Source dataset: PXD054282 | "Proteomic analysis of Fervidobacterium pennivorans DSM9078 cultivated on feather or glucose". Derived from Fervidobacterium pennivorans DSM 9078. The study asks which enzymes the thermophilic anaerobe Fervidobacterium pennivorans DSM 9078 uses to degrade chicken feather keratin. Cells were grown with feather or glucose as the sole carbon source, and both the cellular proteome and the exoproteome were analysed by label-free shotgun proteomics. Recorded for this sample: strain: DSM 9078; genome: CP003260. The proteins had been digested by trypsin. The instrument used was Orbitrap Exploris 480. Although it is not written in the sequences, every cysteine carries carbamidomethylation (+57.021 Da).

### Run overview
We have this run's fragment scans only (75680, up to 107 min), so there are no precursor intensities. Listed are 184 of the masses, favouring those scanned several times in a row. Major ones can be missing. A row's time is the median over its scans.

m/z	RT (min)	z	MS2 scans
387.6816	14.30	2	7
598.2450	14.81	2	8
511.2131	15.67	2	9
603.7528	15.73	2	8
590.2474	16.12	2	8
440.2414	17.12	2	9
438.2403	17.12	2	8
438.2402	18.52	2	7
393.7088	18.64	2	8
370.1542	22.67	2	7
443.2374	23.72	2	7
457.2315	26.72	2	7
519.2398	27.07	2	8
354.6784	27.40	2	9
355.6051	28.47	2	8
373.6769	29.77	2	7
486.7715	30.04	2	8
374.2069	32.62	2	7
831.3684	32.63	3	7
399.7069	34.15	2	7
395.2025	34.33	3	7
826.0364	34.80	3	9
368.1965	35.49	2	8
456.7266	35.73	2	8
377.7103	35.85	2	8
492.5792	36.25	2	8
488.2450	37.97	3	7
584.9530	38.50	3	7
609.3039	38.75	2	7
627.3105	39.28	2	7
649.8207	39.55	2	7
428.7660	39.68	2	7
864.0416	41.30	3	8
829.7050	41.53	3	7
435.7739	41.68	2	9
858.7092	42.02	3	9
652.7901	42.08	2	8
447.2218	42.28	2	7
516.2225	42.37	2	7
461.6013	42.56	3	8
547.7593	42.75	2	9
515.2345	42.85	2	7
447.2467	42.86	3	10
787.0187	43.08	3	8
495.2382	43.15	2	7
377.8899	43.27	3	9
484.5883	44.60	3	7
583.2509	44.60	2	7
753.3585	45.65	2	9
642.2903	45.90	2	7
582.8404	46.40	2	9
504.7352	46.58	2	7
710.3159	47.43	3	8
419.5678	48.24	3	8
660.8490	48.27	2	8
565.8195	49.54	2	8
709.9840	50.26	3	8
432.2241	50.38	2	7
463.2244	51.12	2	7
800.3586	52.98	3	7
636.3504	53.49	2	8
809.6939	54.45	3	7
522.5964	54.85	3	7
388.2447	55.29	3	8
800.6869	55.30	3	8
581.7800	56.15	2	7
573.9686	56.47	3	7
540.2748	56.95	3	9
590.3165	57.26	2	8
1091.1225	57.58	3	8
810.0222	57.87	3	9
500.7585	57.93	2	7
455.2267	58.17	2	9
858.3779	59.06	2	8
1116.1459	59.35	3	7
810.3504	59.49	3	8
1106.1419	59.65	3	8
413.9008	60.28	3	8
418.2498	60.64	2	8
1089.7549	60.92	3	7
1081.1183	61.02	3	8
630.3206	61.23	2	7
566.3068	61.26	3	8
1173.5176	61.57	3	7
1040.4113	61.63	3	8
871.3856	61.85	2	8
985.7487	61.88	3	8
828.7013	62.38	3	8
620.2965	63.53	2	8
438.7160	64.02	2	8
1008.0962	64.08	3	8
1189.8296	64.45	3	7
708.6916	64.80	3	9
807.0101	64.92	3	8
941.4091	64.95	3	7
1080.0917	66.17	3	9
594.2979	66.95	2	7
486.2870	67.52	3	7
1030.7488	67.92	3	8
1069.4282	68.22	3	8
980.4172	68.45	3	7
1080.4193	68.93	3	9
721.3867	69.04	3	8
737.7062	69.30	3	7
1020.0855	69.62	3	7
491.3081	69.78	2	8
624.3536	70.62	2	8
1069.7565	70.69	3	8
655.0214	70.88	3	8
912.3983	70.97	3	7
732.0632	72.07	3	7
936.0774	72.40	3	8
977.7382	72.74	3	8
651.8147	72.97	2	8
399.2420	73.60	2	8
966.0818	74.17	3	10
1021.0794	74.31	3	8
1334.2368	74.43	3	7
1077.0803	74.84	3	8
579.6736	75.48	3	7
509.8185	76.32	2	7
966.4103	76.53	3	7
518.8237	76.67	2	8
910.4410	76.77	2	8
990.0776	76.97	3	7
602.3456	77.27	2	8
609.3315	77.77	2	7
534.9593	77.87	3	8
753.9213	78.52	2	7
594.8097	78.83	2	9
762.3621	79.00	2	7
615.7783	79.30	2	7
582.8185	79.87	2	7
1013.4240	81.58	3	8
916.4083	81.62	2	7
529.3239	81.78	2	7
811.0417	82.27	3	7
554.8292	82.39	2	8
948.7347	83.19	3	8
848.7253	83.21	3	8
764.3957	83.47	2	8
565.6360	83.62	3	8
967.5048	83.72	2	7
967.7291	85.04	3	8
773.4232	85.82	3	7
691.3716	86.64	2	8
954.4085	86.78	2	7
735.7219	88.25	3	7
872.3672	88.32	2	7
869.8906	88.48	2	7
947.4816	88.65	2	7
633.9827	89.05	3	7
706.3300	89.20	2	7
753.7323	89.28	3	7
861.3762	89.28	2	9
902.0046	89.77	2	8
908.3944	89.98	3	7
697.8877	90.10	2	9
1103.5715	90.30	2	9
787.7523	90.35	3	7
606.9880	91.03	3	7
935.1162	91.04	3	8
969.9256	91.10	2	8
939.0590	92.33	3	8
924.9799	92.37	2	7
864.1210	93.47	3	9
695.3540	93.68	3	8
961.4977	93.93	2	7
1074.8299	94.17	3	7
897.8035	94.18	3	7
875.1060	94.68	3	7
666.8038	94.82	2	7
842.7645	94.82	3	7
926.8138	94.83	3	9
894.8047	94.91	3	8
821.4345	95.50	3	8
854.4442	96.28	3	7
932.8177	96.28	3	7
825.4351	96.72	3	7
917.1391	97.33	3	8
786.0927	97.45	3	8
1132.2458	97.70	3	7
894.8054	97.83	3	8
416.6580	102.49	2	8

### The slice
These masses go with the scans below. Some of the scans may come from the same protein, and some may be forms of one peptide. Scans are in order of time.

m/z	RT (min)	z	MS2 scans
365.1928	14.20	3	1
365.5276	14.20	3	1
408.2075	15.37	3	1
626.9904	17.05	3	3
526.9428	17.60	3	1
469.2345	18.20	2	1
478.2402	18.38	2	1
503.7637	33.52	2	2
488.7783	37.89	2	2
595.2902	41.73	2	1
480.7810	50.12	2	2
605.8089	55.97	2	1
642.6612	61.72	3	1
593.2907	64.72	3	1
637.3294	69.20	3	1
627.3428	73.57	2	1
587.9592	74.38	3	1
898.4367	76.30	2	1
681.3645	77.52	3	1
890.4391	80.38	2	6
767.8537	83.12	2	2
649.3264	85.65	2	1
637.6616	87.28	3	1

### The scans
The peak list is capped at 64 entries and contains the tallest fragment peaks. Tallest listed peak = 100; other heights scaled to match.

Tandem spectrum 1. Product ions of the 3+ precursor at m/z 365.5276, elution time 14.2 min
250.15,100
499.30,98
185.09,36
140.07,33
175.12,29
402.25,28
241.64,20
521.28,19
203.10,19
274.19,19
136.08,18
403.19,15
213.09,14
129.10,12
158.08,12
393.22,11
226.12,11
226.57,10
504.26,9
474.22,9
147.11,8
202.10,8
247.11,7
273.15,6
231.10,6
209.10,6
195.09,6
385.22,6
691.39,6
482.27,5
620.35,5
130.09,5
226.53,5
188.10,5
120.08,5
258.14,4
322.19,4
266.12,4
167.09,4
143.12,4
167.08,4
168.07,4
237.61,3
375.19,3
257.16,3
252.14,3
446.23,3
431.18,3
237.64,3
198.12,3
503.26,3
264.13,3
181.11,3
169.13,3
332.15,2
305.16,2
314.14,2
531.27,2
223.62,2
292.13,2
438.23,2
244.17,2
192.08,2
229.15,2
Top candidate: AHGHAVQAFR picked at isotope +1 (prob. 99%)
Protein: Beta-glucosidase (Ferpe_0040, H9U9K9)
What each peak is: 120.08 immonium F | 175.12 y1 | 181.11 a2 | 202.10 b4 2+ | 209.10 b2 | 237.61 b5 2+ | 266.12 b3 | 305.16 y2-NH3 | 322.19 y2 | 332.15 internal-HGH | 375.19 a4 | 393.22 y3 | 403.19 b4 | 446.23 a5 | 474.22 b5 | 504.26 y4-NH3 | 521.28 y4 | 620.35 y5 | 691.39 y6

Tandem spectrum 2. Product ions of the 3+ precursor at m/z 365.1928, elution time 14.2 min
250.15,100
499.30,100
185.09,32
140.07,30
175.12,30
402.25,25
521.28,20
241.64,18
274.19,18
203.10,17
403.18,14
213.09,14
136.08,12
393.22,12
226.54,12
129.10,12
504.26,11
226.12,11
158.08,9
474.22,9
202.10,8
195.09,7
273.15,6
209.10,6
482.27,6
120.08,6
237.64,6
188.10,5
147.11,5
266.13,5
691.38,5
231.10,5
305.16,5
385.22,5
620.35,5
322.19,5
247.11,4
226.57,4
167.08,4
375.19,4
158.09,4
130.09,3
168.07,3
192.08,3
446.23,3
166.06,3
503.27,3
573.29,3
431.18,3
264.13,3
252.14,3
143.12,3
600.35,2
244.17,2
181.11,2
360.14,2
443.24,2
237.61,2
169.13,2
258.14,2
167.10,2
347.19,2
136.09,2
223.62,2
Top candidate: AHGHAVQAFR (prob. 99%)
Protein: Beta-glucosidase (Ferpe_0040, H9U9K9)
What each peak is: 120.08 immonium F | 158.09 y1-NH3 | 175.12 y1 | 181.11 a2 | 202.10 b4 2+ | 209.10 b2 | 237.61 b5 2+ | 266.13 b3 | 305.16 y2-NH3 | 322.19 y2 | 375.19 a4 | 393.22 y3 | 403.18 b4 | 443.24 y8 2+ | 446.23 a5 | 474.22 b5 | 503.27 y4-H2O | 504.26 y4-NH3 | 521.28 y4 | 573.29 b6 | 620.35 y5 | 691.38 y6

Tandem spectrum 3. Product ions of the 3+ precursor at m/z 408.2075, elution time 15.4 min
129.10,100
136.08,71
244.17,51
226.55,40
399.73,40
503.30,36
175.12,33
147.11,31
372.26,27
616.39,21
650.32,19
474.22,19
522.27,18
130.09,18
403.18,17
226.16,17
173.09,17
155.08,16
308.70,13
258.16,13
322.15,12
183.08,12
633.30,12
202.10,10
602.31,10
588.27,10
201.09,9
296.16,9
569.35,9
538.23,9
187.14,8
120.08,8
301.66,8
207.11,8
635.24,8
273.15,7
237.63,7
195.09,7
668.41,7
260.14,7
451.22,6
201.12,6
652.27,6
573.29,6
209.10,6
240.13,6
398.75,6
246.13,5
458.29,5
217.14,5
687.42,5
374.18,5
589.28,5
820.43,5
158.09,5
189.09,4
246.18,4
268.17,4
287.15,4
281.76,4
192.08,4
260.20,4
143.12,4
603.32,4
Compared with scan 2, this peptide measures about 129.04 Da heavier. Recurring here: that scan's b2, b4, b4 2+, b5 and b6. Moved by the same mass: that scan's y2 to 451.22 (y3 here), y3 to 522.27 (y4 here), y4 to 650.32 (y5 here), y6 to 820.43 (y7 here).
Top candidate: AHGHAVQAFRE (prob. 85%); or another sequence or form (prob. 15%)
Protein: Beta-glucosidase (Ferpe_0040, H9U9K9)
What each peak is: 120.08 immonium F | 202.10 b4 2+ | 209.10 b2 | 287.15 b6 2+ | 403.18 b4 | 451.22 y3 | 474.22 b5 | 522.27 y4 | 573.29 b6 | 633.30 y5-NH3 | 650.32 y5 | 820.43 y7

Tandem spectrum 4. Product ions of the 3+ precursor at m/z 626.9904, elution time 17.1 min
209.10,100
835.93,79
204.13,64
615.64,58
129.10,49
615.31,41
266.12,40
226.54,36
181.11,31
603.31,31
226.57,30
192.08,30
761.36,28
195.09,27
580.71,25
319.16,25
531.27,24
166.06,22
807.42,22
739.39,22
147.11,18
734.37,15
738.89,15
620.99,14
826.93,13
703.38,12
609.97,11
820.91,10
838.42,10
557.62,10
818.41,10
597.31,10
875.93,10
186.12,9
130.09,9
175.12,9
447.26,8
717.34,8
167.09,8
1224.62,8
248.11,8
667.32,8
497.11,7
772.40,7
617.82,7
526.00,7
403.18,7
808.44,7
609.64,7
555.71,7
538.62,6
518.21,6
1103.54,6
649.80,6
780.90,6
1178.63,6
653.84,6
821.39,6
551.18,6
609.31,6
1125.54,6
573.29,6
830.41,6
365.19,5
Relative to scan 3, this peptide measures about 656.35 Da heavier. The peaks in common include that scan's b2, b4 and b6.
Top candidate: AHGHAVQAFREEVKDGK (prob. 99%)
Protein: Beta-glucosidase (Ferpe_0040, H9U9K9)
What each peak is: 129.10 y1-H2O | 130.09 y1-NH3 | 147.11 y1 | 167.09 internal-HG-CO | 181.11 a2 | 186.12 y2-H2O | 195.09 internal-HG | 204.13 y2 | 209.10 b2 | 248.11 b3-H2O | 266.12 b3 | 319.16 y3 | 403.18 b4 | 447.26 y4 | 538.62 y14 3+ | 557.62 y15 3+ | 573.29 b6 | 603.31 y16 3+ | 620.99 p-H2O 3+ | 653.84 y11 2+ | 667.32 b12 2+ | 703.38 y12 2+ | 738.89 y13 2+ | 739.39 y13 2+ iso1 | 780.90 b14 2+ | 807.42 y14 2+ | 826.93 y15-H2O 2+ | 835.93 y15 2+ | 838.42 b15 2+

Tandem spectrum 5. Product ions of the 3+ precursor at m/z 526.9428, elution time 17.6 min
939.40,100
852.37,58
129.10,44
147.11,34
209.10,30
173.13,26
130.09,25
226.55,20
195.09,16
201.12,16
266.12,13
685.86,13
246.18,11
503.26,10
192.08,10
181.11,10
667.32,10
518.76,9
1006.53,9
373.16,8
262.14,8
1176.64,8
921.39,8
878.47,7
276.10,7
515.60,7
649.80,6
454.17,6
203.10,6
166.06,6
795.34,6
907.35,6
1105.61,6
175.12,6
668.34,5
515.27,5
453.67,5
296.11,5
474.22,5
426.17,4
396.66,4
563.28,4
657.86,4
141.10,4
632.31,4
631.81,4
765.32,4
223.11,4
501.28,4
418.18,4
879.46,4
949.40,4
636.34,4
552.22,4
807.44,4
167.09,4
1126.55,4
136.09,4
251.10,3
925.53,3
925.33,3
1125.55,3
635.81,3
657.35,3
Relative to scan 4, the neutral mass is about 300.14 Da lighter. Recurring here: that scan's b2, b3, b12 2+ and y1. Shifted by that mass, divided by the ion's charge: scan 4's y14 2+ to 657.35 (y11 2+ here), y15 2+ to 685.86 (y12 2+ here), y16 3+ to 503.26 (y13 3+ here).
Top candidate: AHGHAVQAFREEVK (prob. 99%)
Protein: Beta-glucosidase (Ferpe_0040, H9U9K9)
What each peak is: 129.10 y1-H2O | 130.09 y1-NH3 | 147.11 y1 | 181.11 a2 | 209.10 b2 | 246.18 y2 | 266.12 b3 | 474.22 b5 | 503.26 y13 3+ | 657.35 y11 2+ | 657.86 y11 2+ iso1 | 667.32 b12 2+ | 685.86 y12 2+ | 807.44 y6 | 878.47 y7 | 1006.53 y8 | 1176.64 y10

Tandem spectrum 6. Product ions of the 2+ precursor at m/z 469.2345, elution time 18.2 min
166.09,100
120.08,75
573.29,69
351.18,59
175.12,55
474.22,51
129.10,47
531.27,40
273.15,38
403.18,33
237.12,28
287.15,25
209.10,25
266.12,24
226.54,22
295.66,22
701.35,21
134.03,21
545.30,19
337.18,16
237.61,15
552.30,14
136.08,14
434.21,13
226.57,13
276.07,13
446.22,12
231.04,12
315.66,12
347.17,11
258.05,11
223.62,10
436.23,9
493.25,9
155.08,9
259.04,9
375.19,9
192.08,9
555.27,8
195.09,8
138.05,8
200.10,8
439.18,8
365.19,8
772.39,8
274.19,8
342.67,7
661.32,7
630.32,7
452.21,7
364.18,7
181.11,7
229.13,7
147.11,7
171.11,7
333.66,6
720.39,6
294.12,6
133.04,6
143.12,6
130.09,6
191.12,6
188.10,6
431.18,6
Compared with scan 2, the neutral mass is about 156.10 Da lighter. Recurring here: that scan's b2, b3, b4, b5, b5 2+ and b6. Moved by the same mass: scan 2's y2 to 166.09 (y1 here), y3 to 237.12 (y2 here).
Top candidate: AHGHAVQAF (prob. 99%)
Protein: Beta-glucosidase (Ferpe_0040, H9U9K9)
What each peak is: 120.08 immonium F | 143.12 internal-AV-CO | 166.09 y1 | 171.11 internal-AV | 181.11 a2 | 195.09 internal-HG | 200.10 internal-QA | 209.10 b2 | 237.12 y2 | 237.61 b5 2+ | 266.12 b3 | 287.15 b6 2+ | 342.67 b7-NH3 2+ | 347.17 y3-H2O | 351.18 b7 2+ | 365.19 internal-GHAV | 375.19 a4 | 403.18 b4 | 436.23 internal-HAVQ | 446.22 a5 | 474.22 b5 | 545.30 a6 | 555.27 b6-H2O | 573.29 b6 | 701.35 b7 | 772.39 b8

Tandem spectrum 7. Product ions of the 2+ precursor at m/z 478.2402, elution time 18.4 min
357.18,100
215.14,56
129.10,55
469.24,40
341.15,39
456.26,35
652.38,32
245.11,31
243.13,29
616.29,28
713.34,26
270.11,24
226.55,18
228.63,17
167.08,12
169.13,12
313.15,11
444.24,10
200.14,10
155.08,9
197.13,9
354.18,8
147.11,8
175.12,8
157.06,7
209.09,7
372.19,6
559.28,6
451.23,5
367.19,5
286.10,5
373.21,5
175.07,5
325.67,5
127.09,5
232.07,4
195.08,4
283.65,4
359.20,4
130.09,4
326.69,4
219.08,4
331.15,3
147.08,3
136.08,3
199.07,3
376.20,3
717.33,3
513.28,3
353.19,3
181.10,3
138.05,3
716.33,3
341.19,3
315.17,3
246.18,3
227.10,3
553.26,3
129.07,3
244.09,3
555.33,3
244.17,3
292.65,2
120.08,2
Top candidate: IEPGDAKPE (prob. 99%)
Protein: Beta-glucosidase (Ferpe_0040, H9U9K9)
What each peak is: 127.09 internal-PG-CO | 155.08 internal-PG | 200.14 internal-AK | 215.14 a2 | 227.10 y2-H2O | 243.13 b2 | 244.09 internal-GDA | 245.11 y2 | 270.11 internal-PGD | 341.15 internal-PGDA | 357.18 y7 2+ | 372.19 internal-GDAK | 373.21 y3 | 444.24 y4 | 469.24 internal-PGDAK | 559.28 y5 | 616.29 y6 | 713.34 y7

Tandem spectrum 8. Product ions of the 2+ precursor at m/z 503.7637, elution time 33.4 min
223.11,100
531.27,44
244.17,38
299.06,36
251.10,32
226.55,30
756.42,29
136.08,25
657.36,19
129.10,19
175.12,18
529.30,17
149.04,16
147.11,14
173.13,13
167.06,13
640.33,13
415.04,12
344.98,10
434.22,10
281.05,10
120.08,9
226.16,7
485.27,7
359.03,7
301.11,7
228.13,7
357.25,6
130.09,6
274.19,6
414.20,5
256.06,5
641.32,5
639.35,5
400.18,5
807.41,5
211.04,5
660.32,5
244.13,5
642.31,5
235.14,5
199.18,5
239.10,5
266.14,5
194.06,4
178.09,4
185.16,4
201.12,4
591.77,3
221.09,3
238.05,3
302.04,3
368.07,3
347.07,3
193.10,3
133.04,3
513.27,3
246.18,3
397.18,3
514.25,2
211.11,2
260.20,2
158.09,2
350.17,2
Top candidate: SYVQGDLPK (prob. 99%)
Protein: Beta-glucosidase (Ferpe_0040, H9U9K9)
What each peak is: 129.10 y1-H2O | 130.09 y1-NH3 | 136.08 immonium Y | 147.11 y1 | 223.11 a2 | 226.16 y2-H2O | 228.13 internal-VQ | 244.17 y2 | 251.10 b2 | 301.11 internal-QGD | 350.17 b3 | 357.25 y3 | 400.18 internal-VQGD | 414.20 internal-QGDL | 529.30 y5 | 639.35 y6-H2O | 640.33 y6-NH3 | 657.36 y6 | 756.42 y7

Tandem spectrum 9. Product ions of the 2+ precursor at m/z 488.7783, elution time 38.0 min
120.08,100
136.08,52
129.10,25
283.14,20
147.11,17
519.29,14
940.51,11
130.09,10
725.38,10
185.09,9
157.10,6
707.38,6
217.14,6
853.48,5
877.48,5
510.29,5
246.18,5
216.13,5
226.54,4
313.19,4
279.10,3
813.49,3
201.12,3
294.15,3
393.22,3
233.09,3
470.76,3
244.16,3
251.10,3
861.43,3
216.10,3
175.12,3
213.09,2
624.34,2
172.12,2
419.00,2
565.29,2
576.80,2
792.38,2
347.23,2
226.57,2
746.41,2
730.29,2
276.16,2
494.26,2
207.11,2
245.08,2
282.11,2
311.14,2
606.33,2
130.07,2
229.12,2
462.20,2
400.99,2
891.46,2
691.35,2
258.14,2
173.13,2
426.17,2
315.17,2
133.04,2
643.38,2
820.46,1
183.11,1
Top candidate: VGLTNVVM[+15.9949]K (prob. 99%)
Protein: Beta-glucosidase (Ferpe_0040, H9U9K9)
What each peak is: 129.10 a2 | 130.09 y1-NH3 | 147.11 y1 | 157.10 b2 | 294.15 y2 | 393.22 y3 | 606.33 y5 | 707.38 y6 | 813.49 y8-CH4SO | 820.46 y7 | 877.48 y8
Apparently also in the isolation window: FYDPSKTNYTVK/3 at m/z 488.24, with 246.18 y2 | 311.14 b2 | 347.23 y3 | 426.17 b3 | 624.34 y5 | 725.38 y6 | 853.48 y7 | 940.51 y8

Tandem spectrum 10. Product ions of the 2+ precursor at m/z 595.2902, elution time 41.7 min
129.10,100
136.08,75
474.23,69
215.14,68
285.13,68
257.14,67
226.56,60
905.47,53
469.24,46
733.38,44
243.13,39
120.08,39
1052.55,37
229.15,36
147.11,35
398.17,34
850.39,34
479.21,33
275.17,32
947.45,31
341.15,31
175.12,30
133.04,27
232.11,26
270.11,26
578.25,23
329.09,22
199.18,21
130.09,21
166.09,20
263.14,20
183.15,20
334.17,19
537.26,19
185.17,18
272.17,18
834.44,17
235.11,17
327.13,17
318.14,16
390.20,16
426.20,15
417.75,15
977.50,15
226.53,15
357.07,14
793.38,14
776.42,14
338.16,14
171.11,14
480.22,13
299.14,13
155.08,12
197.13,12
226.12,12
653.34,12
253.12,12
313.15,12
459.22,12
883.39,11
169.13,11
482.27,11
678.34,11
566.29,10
Compared with scan 7, the neutral mass is about 234.10 Da heavier. The peaks in common include that scan's b2. Shifted by that mass: scan 7's y2 to 479.21 (y4 here), y4 to 678.34 (y6 here), y5 to 793.38 (y7 here), y6 to 850.39 (y8 here), y7 to 947.45 (y9 here).
Top candidate: IEPGDAKPESF (prob. 99%)
Protein: Beta-glucosidase (Ferpe_0040, H9U9K9)
What each peak is: 120.08 immonium F | 166.09 y1 | 215.14 a2 | 235.11 y2-H2O | 243.13 b2 | 253.12 y2 | 270.11 internal-PGD | 341.15 internal-PGDA | 469.24 b9 2+ | 474.23 y9 2+ | 479.21 y4 | 566.29 internal-PGDAKP | 678.34 y6 | 793.38 y7 | 850.39 y8 | 947.45 y9

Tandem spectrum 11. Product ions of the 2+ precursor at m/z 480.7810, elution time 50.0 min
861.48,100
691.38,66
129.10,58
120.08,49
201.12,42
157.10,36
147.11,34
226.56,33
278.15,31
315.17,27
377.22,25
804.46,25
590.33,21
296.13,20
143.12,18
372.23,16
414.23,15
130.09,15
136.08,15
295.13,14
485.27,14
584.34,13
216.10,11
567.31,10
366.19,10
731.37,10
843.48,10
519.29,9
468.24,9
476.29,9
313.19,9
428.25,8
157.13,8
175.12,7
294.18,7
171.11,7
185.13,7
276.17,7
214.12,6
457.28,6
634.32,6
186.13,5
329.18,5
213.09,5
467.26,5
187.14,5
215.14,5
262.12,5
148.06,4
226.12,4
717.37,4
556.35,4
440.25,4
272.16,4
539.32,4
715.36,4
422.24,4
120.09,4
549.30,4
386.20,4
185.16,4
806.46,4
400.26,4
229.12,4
Compared with scan 9, the neutral mass is about 15.99 Da lighter. Recurring here: that scan's b2 and y1. Shifted by that mass: that scan's y2 to 278.15, y3 to 377.22, y5 to 590.33, y6 to 691.38, y7 to 804.46.
Top candidate: VGLTNVVMK (prob. 99%)
Protein: Beta-glucosidase (Ferpe_0040, H9U9K9)
What each peak is: 129.10 a2 | 130.09 y1-NH3 | 143.12 internal-GL-CO | 147.11 y1 | 157.10 b2 | 171.11 internal-GL | 187.14 internal-LT-CO | 214.12 internal-NV | 215.14 internal-LT | 216.10 internal-TN | 272.16 internal-GLT | 278.15 y2 | 313.19 internal-NVV | 315.17 internal-TNV | 329.18 internal-LTN | 377.22 y3 | 386.20 internal-GLTN | 414.23 internal-TNVV | 422.24 y8-H2O 2+ | 428.25 internal-LTNV | 457.28 a5 | 467.26 b5-H2O | 468.24 b5-NH3 | 476.29 y4 | 485.27 b5 | 556.35 a6 | 567.31 b6-NH3 | 584.34 b6 | 590.33 y5 | 691.38 y6 | 804.46 y7 | 843.48 y8-H2O | 861.48 y8
Apparently also in the isolation window: DIPDFPQK/2 at m/z 480.25, with 229.12 b2 | 372.23 y3 | 519.29 y4 | 634.32 y5 | 731.37 y6

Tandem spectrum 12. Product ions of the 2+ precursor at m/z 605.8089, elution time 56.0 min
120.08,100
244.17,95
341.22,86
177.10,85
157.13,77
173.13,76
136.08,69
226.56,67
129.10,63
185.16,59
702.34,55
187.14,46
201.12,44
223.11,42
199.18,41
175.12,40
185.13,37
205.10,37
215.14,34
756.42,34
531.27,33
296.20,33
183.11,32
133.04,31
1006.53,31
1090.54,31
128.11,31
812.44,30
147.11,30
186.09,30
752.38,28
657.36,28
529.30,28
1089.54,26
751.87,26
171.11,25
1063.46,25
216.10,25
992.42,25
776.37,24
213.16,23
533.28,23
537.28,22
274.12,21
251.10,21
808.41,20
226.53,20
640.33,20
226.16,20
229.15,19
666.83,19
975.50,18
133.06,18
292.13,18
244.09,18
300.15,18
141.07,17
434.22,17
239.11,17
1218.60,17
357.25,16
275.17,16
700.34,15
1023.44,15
Relative to scan 8, the neutral mass is about 204.09 Da heavier. Recurring here: scan 8's y1, y2, y3, y5, y6 and y7.
Top candidate: GFSYVQGDLPK (prob. 99%)
Protein: Beta-glucosidase (Ferpe_0040, H9U9K9)
What each peak is: 120.08 immonium F | 129.10 y1-H2O | 136.08 immonium Y | 147.11 y1 | 177.10 a2 | 205.10 b2 | 226.16 y2-H2O | 244.17 y2 | 274.12 b3-H2O | 292.13 b3 | 357.25 y3 | 529.30 y5 | 640.33 y6-NH3 | 657.36 y6 | 756.42 y7 | 1006.53 y9

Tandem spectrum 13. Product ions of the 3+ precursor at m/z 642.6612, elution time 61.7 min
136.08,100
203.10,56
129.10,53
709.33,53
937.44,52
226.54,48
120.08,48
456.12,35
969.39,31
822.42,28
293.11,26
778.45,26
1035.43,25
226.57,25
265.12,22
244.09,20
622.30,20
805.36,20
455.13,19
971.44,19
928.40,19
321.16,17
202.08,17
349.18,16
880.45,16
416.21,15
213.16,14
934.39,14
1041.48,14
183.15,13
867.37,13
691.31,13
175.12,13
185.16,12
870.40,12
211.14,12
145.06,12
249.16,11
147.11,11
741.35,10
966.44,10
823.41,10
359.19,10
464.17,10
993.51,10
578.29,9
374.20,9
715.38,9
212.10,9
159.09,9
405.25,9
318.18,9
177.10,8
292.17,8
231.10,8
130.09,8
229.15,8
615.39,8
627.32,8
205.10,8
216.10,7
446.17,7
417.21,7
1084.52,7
Top candidate: YKLPLYITENGM[+15.9949]AGPDK (prob. 99%)
Protein: Beta-glucosidase (Ferpe_0040, H9U9K9)
What each peak is: 129.10 y1-H2O | 130.09 y1-NH3 | 136.08 immonium Y | 147.11 y1 | 292.17 b2 | 359.19 y3 | 374.20 internal-PLY | 405.25 b3 | 416.21 y4 | 615.39 b5 | 691.31 y7 | 741.35 y8-CH4SO | 778.45 b6 | 805.36 y8 | 870.40 y9-CH4SO | 934.39 y9 | 971.44 y10-CH4SO | 1035.43 y10

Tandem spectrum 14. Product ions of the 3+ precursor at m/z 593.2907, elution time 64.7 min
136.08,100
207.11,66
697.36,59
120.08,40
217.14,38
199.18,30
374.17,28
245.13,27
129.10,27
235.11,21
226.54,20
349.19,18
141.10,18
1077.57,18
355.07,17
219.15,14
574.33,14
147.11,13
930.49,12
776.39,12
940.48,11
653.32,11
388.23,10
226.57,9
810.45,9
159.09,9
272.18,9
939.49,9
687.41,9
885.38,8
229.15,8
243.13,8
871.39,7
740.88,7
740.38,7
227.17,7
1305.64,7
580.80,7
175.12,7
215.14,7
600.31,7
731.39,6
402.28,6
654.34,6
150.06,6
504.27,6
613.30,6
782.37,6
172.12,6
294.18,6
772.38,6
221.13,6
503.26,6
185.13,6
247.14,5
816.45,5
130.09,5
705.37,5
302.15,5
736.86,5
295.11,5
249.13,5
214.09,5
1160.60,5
Top candidate: AYATFM[+15.9949]FNELGDRVK (prob. 99%)
Protein: Beta-glucosidase (Ferpe_0040, H9U9K9)
What each peak is: 120.08 immonium F | 129.10 y1-H2O | 130.09 y1-NH3 | 136.08 immonium Y | 147.11 y1 | 207.11 a2 | 229.15 y2-NH3 | 235.11 b2 | 402.28 y3 | 574.33 y5 | 687.41 y6 | 736.86 y12 2+ | 740.38 y13-CH4SO 2+ | 740.88 y13-CH4SO 2+ iso1 | 772.38 y13 2+ | 816.45 y7 | 930.49 y8 | 1077.57 y9 | 1160.60 y10-CH4SO
Apparently also in the isolation window: MLEIPPDVGGR/2 at m/z 592.31, with 175.12 y1 | 245.13 b2 | 374.17 b3 | 388.23 y4 | 600.31 y6 | 697.36 y7 | 810.45 y8 | 939.49 y9

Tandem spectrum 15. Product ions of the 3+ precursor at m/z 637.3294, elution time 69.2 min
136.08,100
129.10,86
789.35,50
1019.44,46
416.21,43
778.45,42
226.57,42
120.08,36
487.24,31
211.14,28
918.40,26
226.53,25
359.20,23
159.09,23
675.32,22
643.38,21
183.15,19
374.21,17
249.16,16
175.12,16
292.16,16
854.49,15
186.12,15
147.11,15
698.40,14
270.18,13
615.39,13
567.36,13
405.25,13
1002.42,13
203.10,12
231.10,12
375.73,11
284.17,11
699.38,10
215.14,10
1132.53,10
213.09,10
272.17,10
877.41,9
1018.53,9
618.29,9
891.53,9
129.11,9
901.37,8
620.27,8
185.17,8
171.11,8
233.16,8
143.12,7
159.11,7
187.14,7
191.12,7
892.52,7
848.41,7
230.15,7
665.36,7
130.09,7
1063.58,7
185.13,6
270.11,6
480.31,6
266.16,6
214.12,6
Relative to scan 13, the neutral mass is about 16.00 Da lighter. The peaks in common include that scan's b2, b3, b5, b6, y1, y3 and y4. Moved by the same mass: that scan's y7 to 675.32, y8 to 789.35, y9 to 918.40, y10 to 1019.44.
Top candidate: YKLPLYITENGMAGPDK (prob. 99%)
Protein: Beta-glucosidase (Ferpe_0040, H9U9K9)
What each peak is: 129.10 y1-H2O | 130.09 y1-NH3 | 136.08 immonium Y | 147.11 y1 | 183.15 internal-LP-CO | 187.14 internal-IT-CO | 203.10 internal-TE-CO | 211.14 internal-LP | 213.09 internal-PD | 215.14 internal-IT | 231.10 internal-TE | 270.11 internal-GPD | 292.16 b2 | 359.20 y3 | 374.21 internal-PLY | 405.25 b3 | 416.21 y4 | 487.24 y5 | 615.39 b5 | 618.29 y6 | 675.32 y7 | 778.45 b6 | 789.35 y8 | 891.53 b7 | 901.37 y9-NH3 | 918.40 y9 | 1002.42 y10-NH3 | 1019.44 y10 | 1132.53 y11

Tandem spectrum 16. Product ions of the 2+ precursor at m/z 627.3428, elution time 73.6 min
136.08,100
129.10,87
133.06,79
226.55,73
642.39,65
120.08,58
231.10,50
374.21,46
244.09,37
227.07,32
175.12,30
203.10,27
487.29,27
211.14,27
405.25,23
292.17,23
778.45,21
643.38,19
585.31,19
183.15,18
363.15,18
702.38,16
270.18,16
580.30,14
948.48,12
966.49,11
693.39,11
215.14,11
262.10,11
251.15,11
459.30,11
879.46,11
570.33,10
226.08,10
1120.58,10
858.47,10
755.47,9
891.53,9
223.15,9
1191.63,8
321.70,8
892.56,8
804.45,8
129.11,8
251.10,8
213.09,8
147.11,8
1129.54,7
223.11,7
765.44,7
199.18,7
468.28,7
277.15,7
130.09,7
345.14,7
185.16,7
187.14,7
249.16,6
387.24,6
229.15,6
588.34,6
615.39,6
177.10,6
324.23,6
Compared with scan 15, the neutral mass is about 656.30 Da lighter. Recurring here: that scan's b2, b3, b5, b6 and b7. Shifted by that mass: scan 15's y8 to 133.06 (y1 here), y9 to 262.10 (y2 here), y10 to 363.15 (y3 here).
Top candidate: YKLPLYITEN (prob. 99%)
Protein: Beta-glucosidase (Ferpe_0040, H9U9K9)
What each peak is: 133.06 y1 | 136.08 immonium Y | 244.09 y2-H2O | 262.10 y2 | 292.17 b2 | 324.23 internal-LPL | 345.14 y3-H2O | 363.15 y3 | 374.21 internal-PLY | 387.24 b3-H2O | 405.25 b3 | 487.29 internal-LPLY | 588.34 internal-PLYIT | 615.39 b5 | 778.45 b6 | 891.53 b7

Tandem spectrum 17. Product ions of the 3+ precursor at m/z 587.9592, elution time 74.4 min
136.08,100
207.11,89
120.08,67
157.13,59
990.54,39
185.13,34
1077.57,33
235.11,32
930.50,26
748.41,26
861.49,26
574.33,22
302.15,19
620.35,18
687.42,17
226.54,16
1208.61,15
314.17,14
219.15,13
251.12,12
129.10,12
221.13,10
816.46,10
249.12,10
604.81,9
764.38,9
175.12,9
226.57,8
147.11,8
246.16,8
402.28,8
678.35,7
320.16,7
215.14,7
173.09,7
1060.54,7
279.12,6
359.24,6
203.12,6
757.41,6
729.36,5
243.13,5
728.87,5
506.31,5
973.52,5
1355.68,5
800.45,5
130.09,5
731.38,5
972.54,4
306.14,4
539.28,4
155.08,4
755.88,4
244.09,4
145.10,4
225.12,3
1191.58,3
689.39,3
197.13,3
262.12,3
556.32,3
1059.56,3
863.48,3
Relative to scan 14, the neutral mass is about 15.99 Da lighter. The peaks in common include scan 14's b2, y1, y3, y5, y6, y7, y8 and y9. Shifted by that mass, divided by the ion's charge: that scan's y12 2+ to 728.87, y13 2+ to 764.38.
Top candidate: AYATFMFNELGDRVK (prob. 99%)
Protein: Beta-glucosidase (Ferpe_0040, H9U9K9)
What each peak is: 120.08 immonium F | 129.10 y1-H2O | 130.09 y1-NH3 | 136.08 immonium Y | 145.10 internal-AT-CO | 147.11 y1 | 155.08 internal-AT-H2O | 173.09 internal-AT | 207.11 a2 | 215.14 internal-EL-CO | 221.13 internal-TF-CO | 225.12 internal-EL-H2O | 235.11 b2 | 243.13 internal-EL | 244.09 internal-NE | 249.12 internal-TF | 251.12 internal-FM-CO | 262.12 internal-FN | 279.12 internal-FM | 302.15 internal-ATF-H2O | 306.14 b3 | 320.16 internal-ATF | 402.28 y3 | 539.28 y9 2+ | 556.32 y5-H2O | 574.33 y5 | 604.81 y10 2+ | 678.35 y11 2+ | 687.42 y6 | 728.87 y12 2+ | 755.88 y13-NH3 2+ | 764.38 y13 2+ | 816.46 y7 | 930.50 y8 | 1059.56 y9-H2O | 1060.54 y9-NH3 | 1077.57 y9 | 1191.58 y10-NH3 | 1208.61 y10 | 1355.68 y11
Apparently also in the isolation window: AIELQNFIAR/2 at m/z 587.83, with 175.12 y1 | 185.13 b2 | 246.16 y2 | 314.17 b3 | 359.24 y3 | 506.31 y4 | 620.35 y5 | 748.41 y6 | 861.49 y7 | 990.54 y8

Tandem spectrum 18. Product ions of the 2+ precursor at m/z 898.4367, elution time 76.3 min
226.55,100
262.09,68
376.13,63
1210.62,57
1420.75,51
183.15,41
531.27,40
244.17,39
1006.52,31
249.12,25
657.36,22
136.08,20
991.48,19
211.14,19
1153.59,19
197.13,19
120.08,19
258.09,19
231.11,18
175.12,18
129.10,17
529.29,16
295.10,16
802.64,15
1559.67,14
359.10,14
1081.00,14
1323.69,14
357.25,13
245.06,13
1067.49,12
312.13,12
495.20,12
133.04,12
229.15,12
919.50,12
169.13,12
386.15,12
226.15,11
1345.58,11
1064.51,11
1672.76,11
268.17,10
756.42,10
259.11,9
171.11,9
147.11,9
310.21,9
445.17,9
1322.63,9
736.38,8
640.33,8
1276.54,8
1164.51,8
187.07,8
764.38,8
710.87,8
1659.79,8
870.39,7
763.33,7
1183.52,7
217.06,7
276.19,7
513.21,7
Relative to scan 12, this peptide measures about 585.26 Da heavier. Recurring here: scan 12's y1, y2, y3, y5, y6, y7 and y9.
Top candidate: M[+15.9949]NNPLGFSYVQGDLPK (prob. 99%)
Protein: Beta-glucosidase (Ferpe_0040, H9U9K9)
What each peak is: 120.08 immonium F | 129.10 y1-H2O | 136.08 immonium Y | 147.11 y1 | 171.11 internal-LG | 183.15 internal-PL-CO | 211.14 internal-PL | 226.15 y2-H2O | 244.17 y2 | 245.06 b2-NH3 | 262.09 b2 | 268.17 internal-PLG | 312.13 b3-CH4SO | 357.25 y3 | 359.10 b3-NH3 | 376.13 b3 | 529.29 y5 | 640.33 y6-NH3 | 657.36 y6 | 710.87 y13 2+ | 756.42 y7 | 919.50 y8 | 1006.52 y9 | 1153.59 y10 | 1210.62 y11 | 1323.69 y12 | 1420.75 y13

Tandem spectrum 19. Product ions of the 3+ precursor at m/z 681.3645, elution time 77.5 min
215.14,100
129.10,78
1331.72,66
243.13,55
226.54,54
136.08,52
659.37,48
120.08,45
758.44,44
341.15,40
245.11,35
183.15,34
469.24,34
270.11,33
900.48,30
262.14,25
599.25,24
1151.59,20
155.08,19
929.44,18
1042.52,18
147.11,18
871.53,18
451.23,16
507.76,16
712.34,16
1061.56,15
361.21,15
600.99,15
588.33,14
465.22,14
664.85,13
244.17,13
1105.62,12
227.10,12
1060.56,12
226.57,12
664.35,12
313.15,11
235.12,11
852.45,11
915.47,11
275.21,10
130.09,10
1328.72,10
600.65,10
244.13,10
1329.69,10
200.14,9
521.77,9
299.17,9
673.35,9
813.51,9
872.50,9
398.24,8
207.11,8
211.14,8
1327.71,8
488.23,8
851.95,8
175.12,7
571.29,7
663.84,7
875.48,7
Against scan 10, this peptide measures about 852.51 Da heavier. Shared peaks include scan 10's b2 and b9 2+. Shifted by that mass, divided by the ion's charge: scan 10's y2 to 1105.62 (y10 here), y4 to 1331.72 (y12 here), y9 2+ to 900.48 (y17 2+ here).
Top candidate: IEPGDAKPESFLVANLVDK (prob. 99%)
Protein: Beta-glucosidase (Ferpe_0040, H9U9K9)
What each peak is: 120.08 immonium F | 129.10 y1-H2O | 130.09 y1-NH3 | 147.11 y1 | 155.08 internal-PG | 200.14 internal-AK | 215.14 a2 | 227.10 internal-EP | 243.13 b2 | 244.13 y2-H2O | 245.11 y2-NH3 | 262.14 y2 | 270.11 internal-PGD | 299.17 internal-ANL | 341.15 internal-PGDA | 361.21 y3 | 398.24 internal-LVAN | 469.24 b9 2+ | 588.33 y5 | 600.65 y17 3+ | 600.99 y17 3+ iso1 | 659.37 y6 | 758.44 y7 | 851.95 y16 2+ | 852.45 y16 2+ iso1 | 871.53 y8 | 900.48 y17 2+ | 1105.62 y10 | 1331.72 y12

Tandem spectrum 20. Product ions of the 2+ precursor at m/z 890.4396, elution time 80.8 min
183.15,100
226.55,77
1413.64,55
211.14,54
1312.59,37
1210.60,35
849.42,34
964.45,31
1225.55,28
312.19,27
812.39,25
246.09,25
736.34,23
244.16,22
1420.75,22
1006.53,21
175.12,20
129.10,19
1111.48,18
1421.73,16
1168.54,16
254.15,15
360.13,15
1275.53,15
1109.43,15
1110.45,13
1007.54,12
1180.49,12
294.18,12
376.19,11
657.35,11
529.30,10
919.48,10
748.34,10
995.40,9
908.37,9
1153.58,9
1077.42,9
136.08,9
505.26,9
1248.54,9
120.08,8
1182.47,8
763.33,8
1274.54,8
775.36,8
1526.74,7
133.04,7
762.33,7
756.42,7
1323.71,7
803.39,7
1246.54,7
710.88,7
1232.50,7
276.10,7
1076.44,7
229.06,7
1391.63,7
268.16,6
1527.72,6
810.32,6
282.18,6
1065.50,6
Against scan 18, the neutral mass is about 15.99 Da lighter. Shared peaks include scan 18's y7, y8, y9, y10, y11, y12, y13 and y13 2+. Shifted by that mass: scan 18's b2 to 246.09, b3 to 360.13.
Top candidate: MNNPLGFSYVQGDLPK (prob. 99%)
Protein: Beta-glucosidase (Ferpe_0040, H9U9K9)
What each peak is: 120.08 immonium F | 129.10 y1-H2O | 136.08 immonium Y | 229.06 b2-NH3 | 244.16 y2 | 246.09 b2 | 268.16 internal-PLG | 360.13 b3 | 529.30 y5 | 657.35 y6 | 710.88 y13 2+ | 756.42 y7 | 919.48 y8 | 1006.53 y9 | 1153.58 y10 | 1210.60 y11 | 1323.71 y12 | 1420.75 y13

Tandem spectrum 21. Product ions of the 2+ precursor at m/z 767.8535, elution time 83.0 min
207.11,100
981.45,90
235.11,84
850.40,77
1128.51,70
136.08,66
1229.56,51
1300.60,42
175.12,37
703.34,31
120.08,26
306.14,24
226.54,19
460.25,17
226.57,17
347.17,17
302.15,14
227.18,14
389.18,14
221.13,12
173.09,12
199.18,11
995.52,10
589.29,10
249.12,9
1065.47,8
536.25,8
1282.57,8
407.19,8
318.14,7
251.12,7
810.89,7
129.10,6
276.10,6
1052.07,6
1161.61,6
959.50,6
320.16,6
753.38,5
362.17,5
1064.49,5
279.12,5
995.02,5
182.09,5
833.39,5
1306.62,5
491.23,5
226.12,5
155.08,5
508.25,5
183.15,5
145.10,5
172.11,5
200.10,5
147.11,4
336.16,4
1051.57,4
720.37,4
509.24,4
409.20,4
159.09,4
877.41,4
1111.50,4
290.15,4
Relative to scan 17, this peptide measures about 227.16 Da lighter. Shared peaks include scan 17's b2 and b3. Shifted by that mass: that scan's y3 to 175.12 (y1 here), y5 to 347.17 (y3 here), y6 to 460.25 (y4 here), y7 to 589.29 (y5 here), y8 to 703.34 (y6 here).
Top candidate: AYATFMFNELGDR (prob. 99%)
Protein: Beta-glucosidase (Ferpe_0040, H9U9K9)
What each peak is: 120.08 immonium F | 136.08 immonium Y | 145.10 internal-AT-CO | 155.08 internal-AT-H2O | 173.09 internal-AT | 175.12 y1 | 207.11 a2 | 221.13 internal-TF-CO | 235.11 b2 | 249.12 internal-TF | 251.12 internal-FM-CO | 279.12 internal-FM | 290.15 y2 | 302.15 internal-ATF-H2O | 306.14 b3 | 318.14 internal-YAT-H2O | 320.16 internal-ATF | 336.16 internal-YAT | 347.17 y3 | 389.18 b4-H2O | 407.19 b4 | 460.25 y4 | 491.23 y8 2+ | 536.25 b5-H2O | 589.29 y5 | 703.34 y6 | 850.40 y7 | 981.45 y8 | 1128.51 y9 | 1229.56 y10 | 1300.60 y11

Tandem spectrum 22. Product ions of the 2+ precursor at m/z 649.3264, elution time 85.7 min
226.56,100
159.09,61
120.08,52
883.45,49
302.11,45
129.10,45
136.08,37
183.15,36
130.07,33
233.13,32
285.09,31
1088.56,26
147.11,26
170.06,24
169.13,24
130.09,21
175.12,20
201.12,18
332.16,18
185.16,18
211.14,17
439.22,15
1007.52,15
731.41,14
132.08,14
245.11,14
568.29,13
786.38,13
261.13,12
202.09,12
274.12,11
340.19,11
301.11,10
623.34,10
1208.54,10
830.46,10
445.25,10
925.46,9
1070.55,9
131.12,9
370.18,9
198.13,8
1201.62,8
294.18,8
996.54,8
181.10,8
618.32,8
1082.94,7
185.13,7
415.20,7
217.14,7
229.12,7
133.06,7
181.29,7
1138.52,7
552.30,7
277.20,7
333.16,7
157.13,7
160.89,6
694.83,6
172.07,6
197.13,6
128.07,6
Top candidate: WDLPYALYEK (prob. 99%)
Protein: Beta-glucosidase (Ferpe_0040, H9U9K9)
What each peak is: 129.10 y1-H2O | 130.09 y1-NH3 | 136.08 immonium Y | 147.11 y1 | 159.09 immonium W | 274.12 a2 | 302.11 b2 | 332.16 internal-PYA | 415.20 b3 | 439.22 y3 | 445.25 internal-LPYA | 552.30 y4 | 623.34 y5 | 883.45 y7 | 996.54 y8

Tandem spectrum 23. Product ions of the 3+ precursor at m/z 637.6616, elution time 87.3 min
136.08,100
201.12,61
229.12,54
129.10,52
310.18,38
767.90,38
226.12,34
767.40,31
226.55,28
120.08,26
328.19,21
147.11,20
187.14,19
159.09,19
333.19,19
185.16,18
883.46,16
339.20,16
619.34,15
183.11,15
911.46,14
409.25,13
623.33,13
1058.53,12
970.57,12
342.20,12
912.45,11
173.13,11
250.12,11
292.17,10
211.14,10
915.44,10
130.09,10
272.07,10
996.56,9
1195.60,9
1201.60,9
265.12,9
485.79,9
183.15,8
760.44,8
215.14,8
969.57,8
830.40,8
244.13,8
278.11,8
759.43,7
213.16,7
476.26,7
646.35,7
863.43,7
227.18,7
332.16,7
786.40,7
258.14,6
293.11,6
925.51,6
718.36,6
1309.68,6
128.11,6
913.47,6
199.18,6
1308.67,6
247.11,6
Relative to scan 22, this peptide measures about 613.32 Da heavier. Shared peaks include that scan's y1, y5 and y7. Shifted by that mass: that scan's b2 to 915.44 (b7 here).
Top candidate: VTLYHWDLPYALYEK (prob. 90%)
Protein: Beta-glucosidase (Ferpe_0040, H9U9K9)
What each peak is: 129.10 y1-H2O | 130.09 y1-NH3 | 136.08 immonium Y | 147.11 y1 | 159.09 immonium W | 173.13 a2 | 183.11 b2-H2O | 201.12 b2 | 258.14 y2-H2O | 332.16 internal-PYA | 623.33 y5 | 786.40 y6 | 883.46 y7 | 915.44 b7

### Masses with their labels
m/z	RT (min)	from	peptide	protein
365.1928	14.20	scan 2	AHGHAVQAFR	Beta-glucosidase (H9U9K9)
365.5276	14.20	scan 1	AHGHAVQAFR picked at isotope +1	Beta-glucosidase (H9U9K9)
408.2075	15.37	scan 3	AHGHAVQAFRE	Beta-glucosidase (H9U9K9)
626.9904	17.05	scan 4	AHGHAVQAFREEVKDGK	Beta-glucosidase (H9U9K9)
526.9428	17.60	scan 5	AHGHAVQAFREEVK	Beta-glucosidase (H9U9K9)
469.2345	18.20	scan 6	AHGHAVQAF	Beta-glucosidase (H9U9K9)
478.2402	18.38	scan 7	IEPGDAKPE	Beta-glucosidase (H9U9K9)
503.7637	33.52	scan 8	SYVQGDLPK	Beta-glucosidase (H9U9K9)
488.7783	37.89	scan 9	VGLTNVVM[+15.9949]K	Beta-glucosidase (H9U9K9)
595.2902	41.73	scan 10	IEPGDAKPESF	Beta-glucosidase (H9U9K9)
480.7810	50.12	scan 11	VGLTNVVMK	Beta-glucosidase (H9U9K9)
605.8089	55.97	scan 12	GFSYVQGDLPK	Beta-glucosidase (H9U9K9)
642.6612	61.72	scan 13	YKLPLYITENGM[+15.9949]AGPDK	Beta-glucosidase (H9U9K9)
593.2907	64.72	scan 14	AYATFM[+15.9949]FNELGDRVK	Beta-glucosidase (H9U9K9)
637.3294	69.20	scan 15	YKLPLYITENGMAGPDK	Beta-glucosidase (H9U9K9)
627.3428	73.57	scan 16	YKLPLYITEN	Beta-glucosidase (H9U9K9)
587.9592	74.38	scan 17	AYATFMFNELGDRVK	Beta-glucosidase (H9U9K9)
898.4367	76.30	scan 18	M[+15.9949]NNPLGFSYVQGDLPK	Beta-glucosidase (H9U9K9)
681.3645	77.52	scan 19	IEPGDAKPESFLVANLVDK	Beta-glucosidase (H9U9K9)
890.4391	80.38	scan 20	MNNPLGFSYVQGDLPK	Beta-glucosidase (H9U9K9)
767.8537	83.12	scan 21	AYATFMFNELGDR	Beta-glucosidase (H9U9K9)
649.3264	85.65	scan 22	WDLPYALYEK	Beta-glucosidase (H9U9K9)
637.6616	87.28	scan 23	VTLYHWDLPYALYEK	Beta-glucosidase (H9U9K9)

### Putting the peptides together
- Scans 1, 2, 3, 4, 5, 6, 7, 8, 9, 10, 11, 12, 13, 14, 15, 16, 17, 18, 19, 20, 21, 22 and 23: 18 peptides of Beta-glucosidase (Ferpe_0040, H9U9K9). These scans cover residues 117-131, 145-159, 200-244, 303-318 and 341-357 of its 438 residues.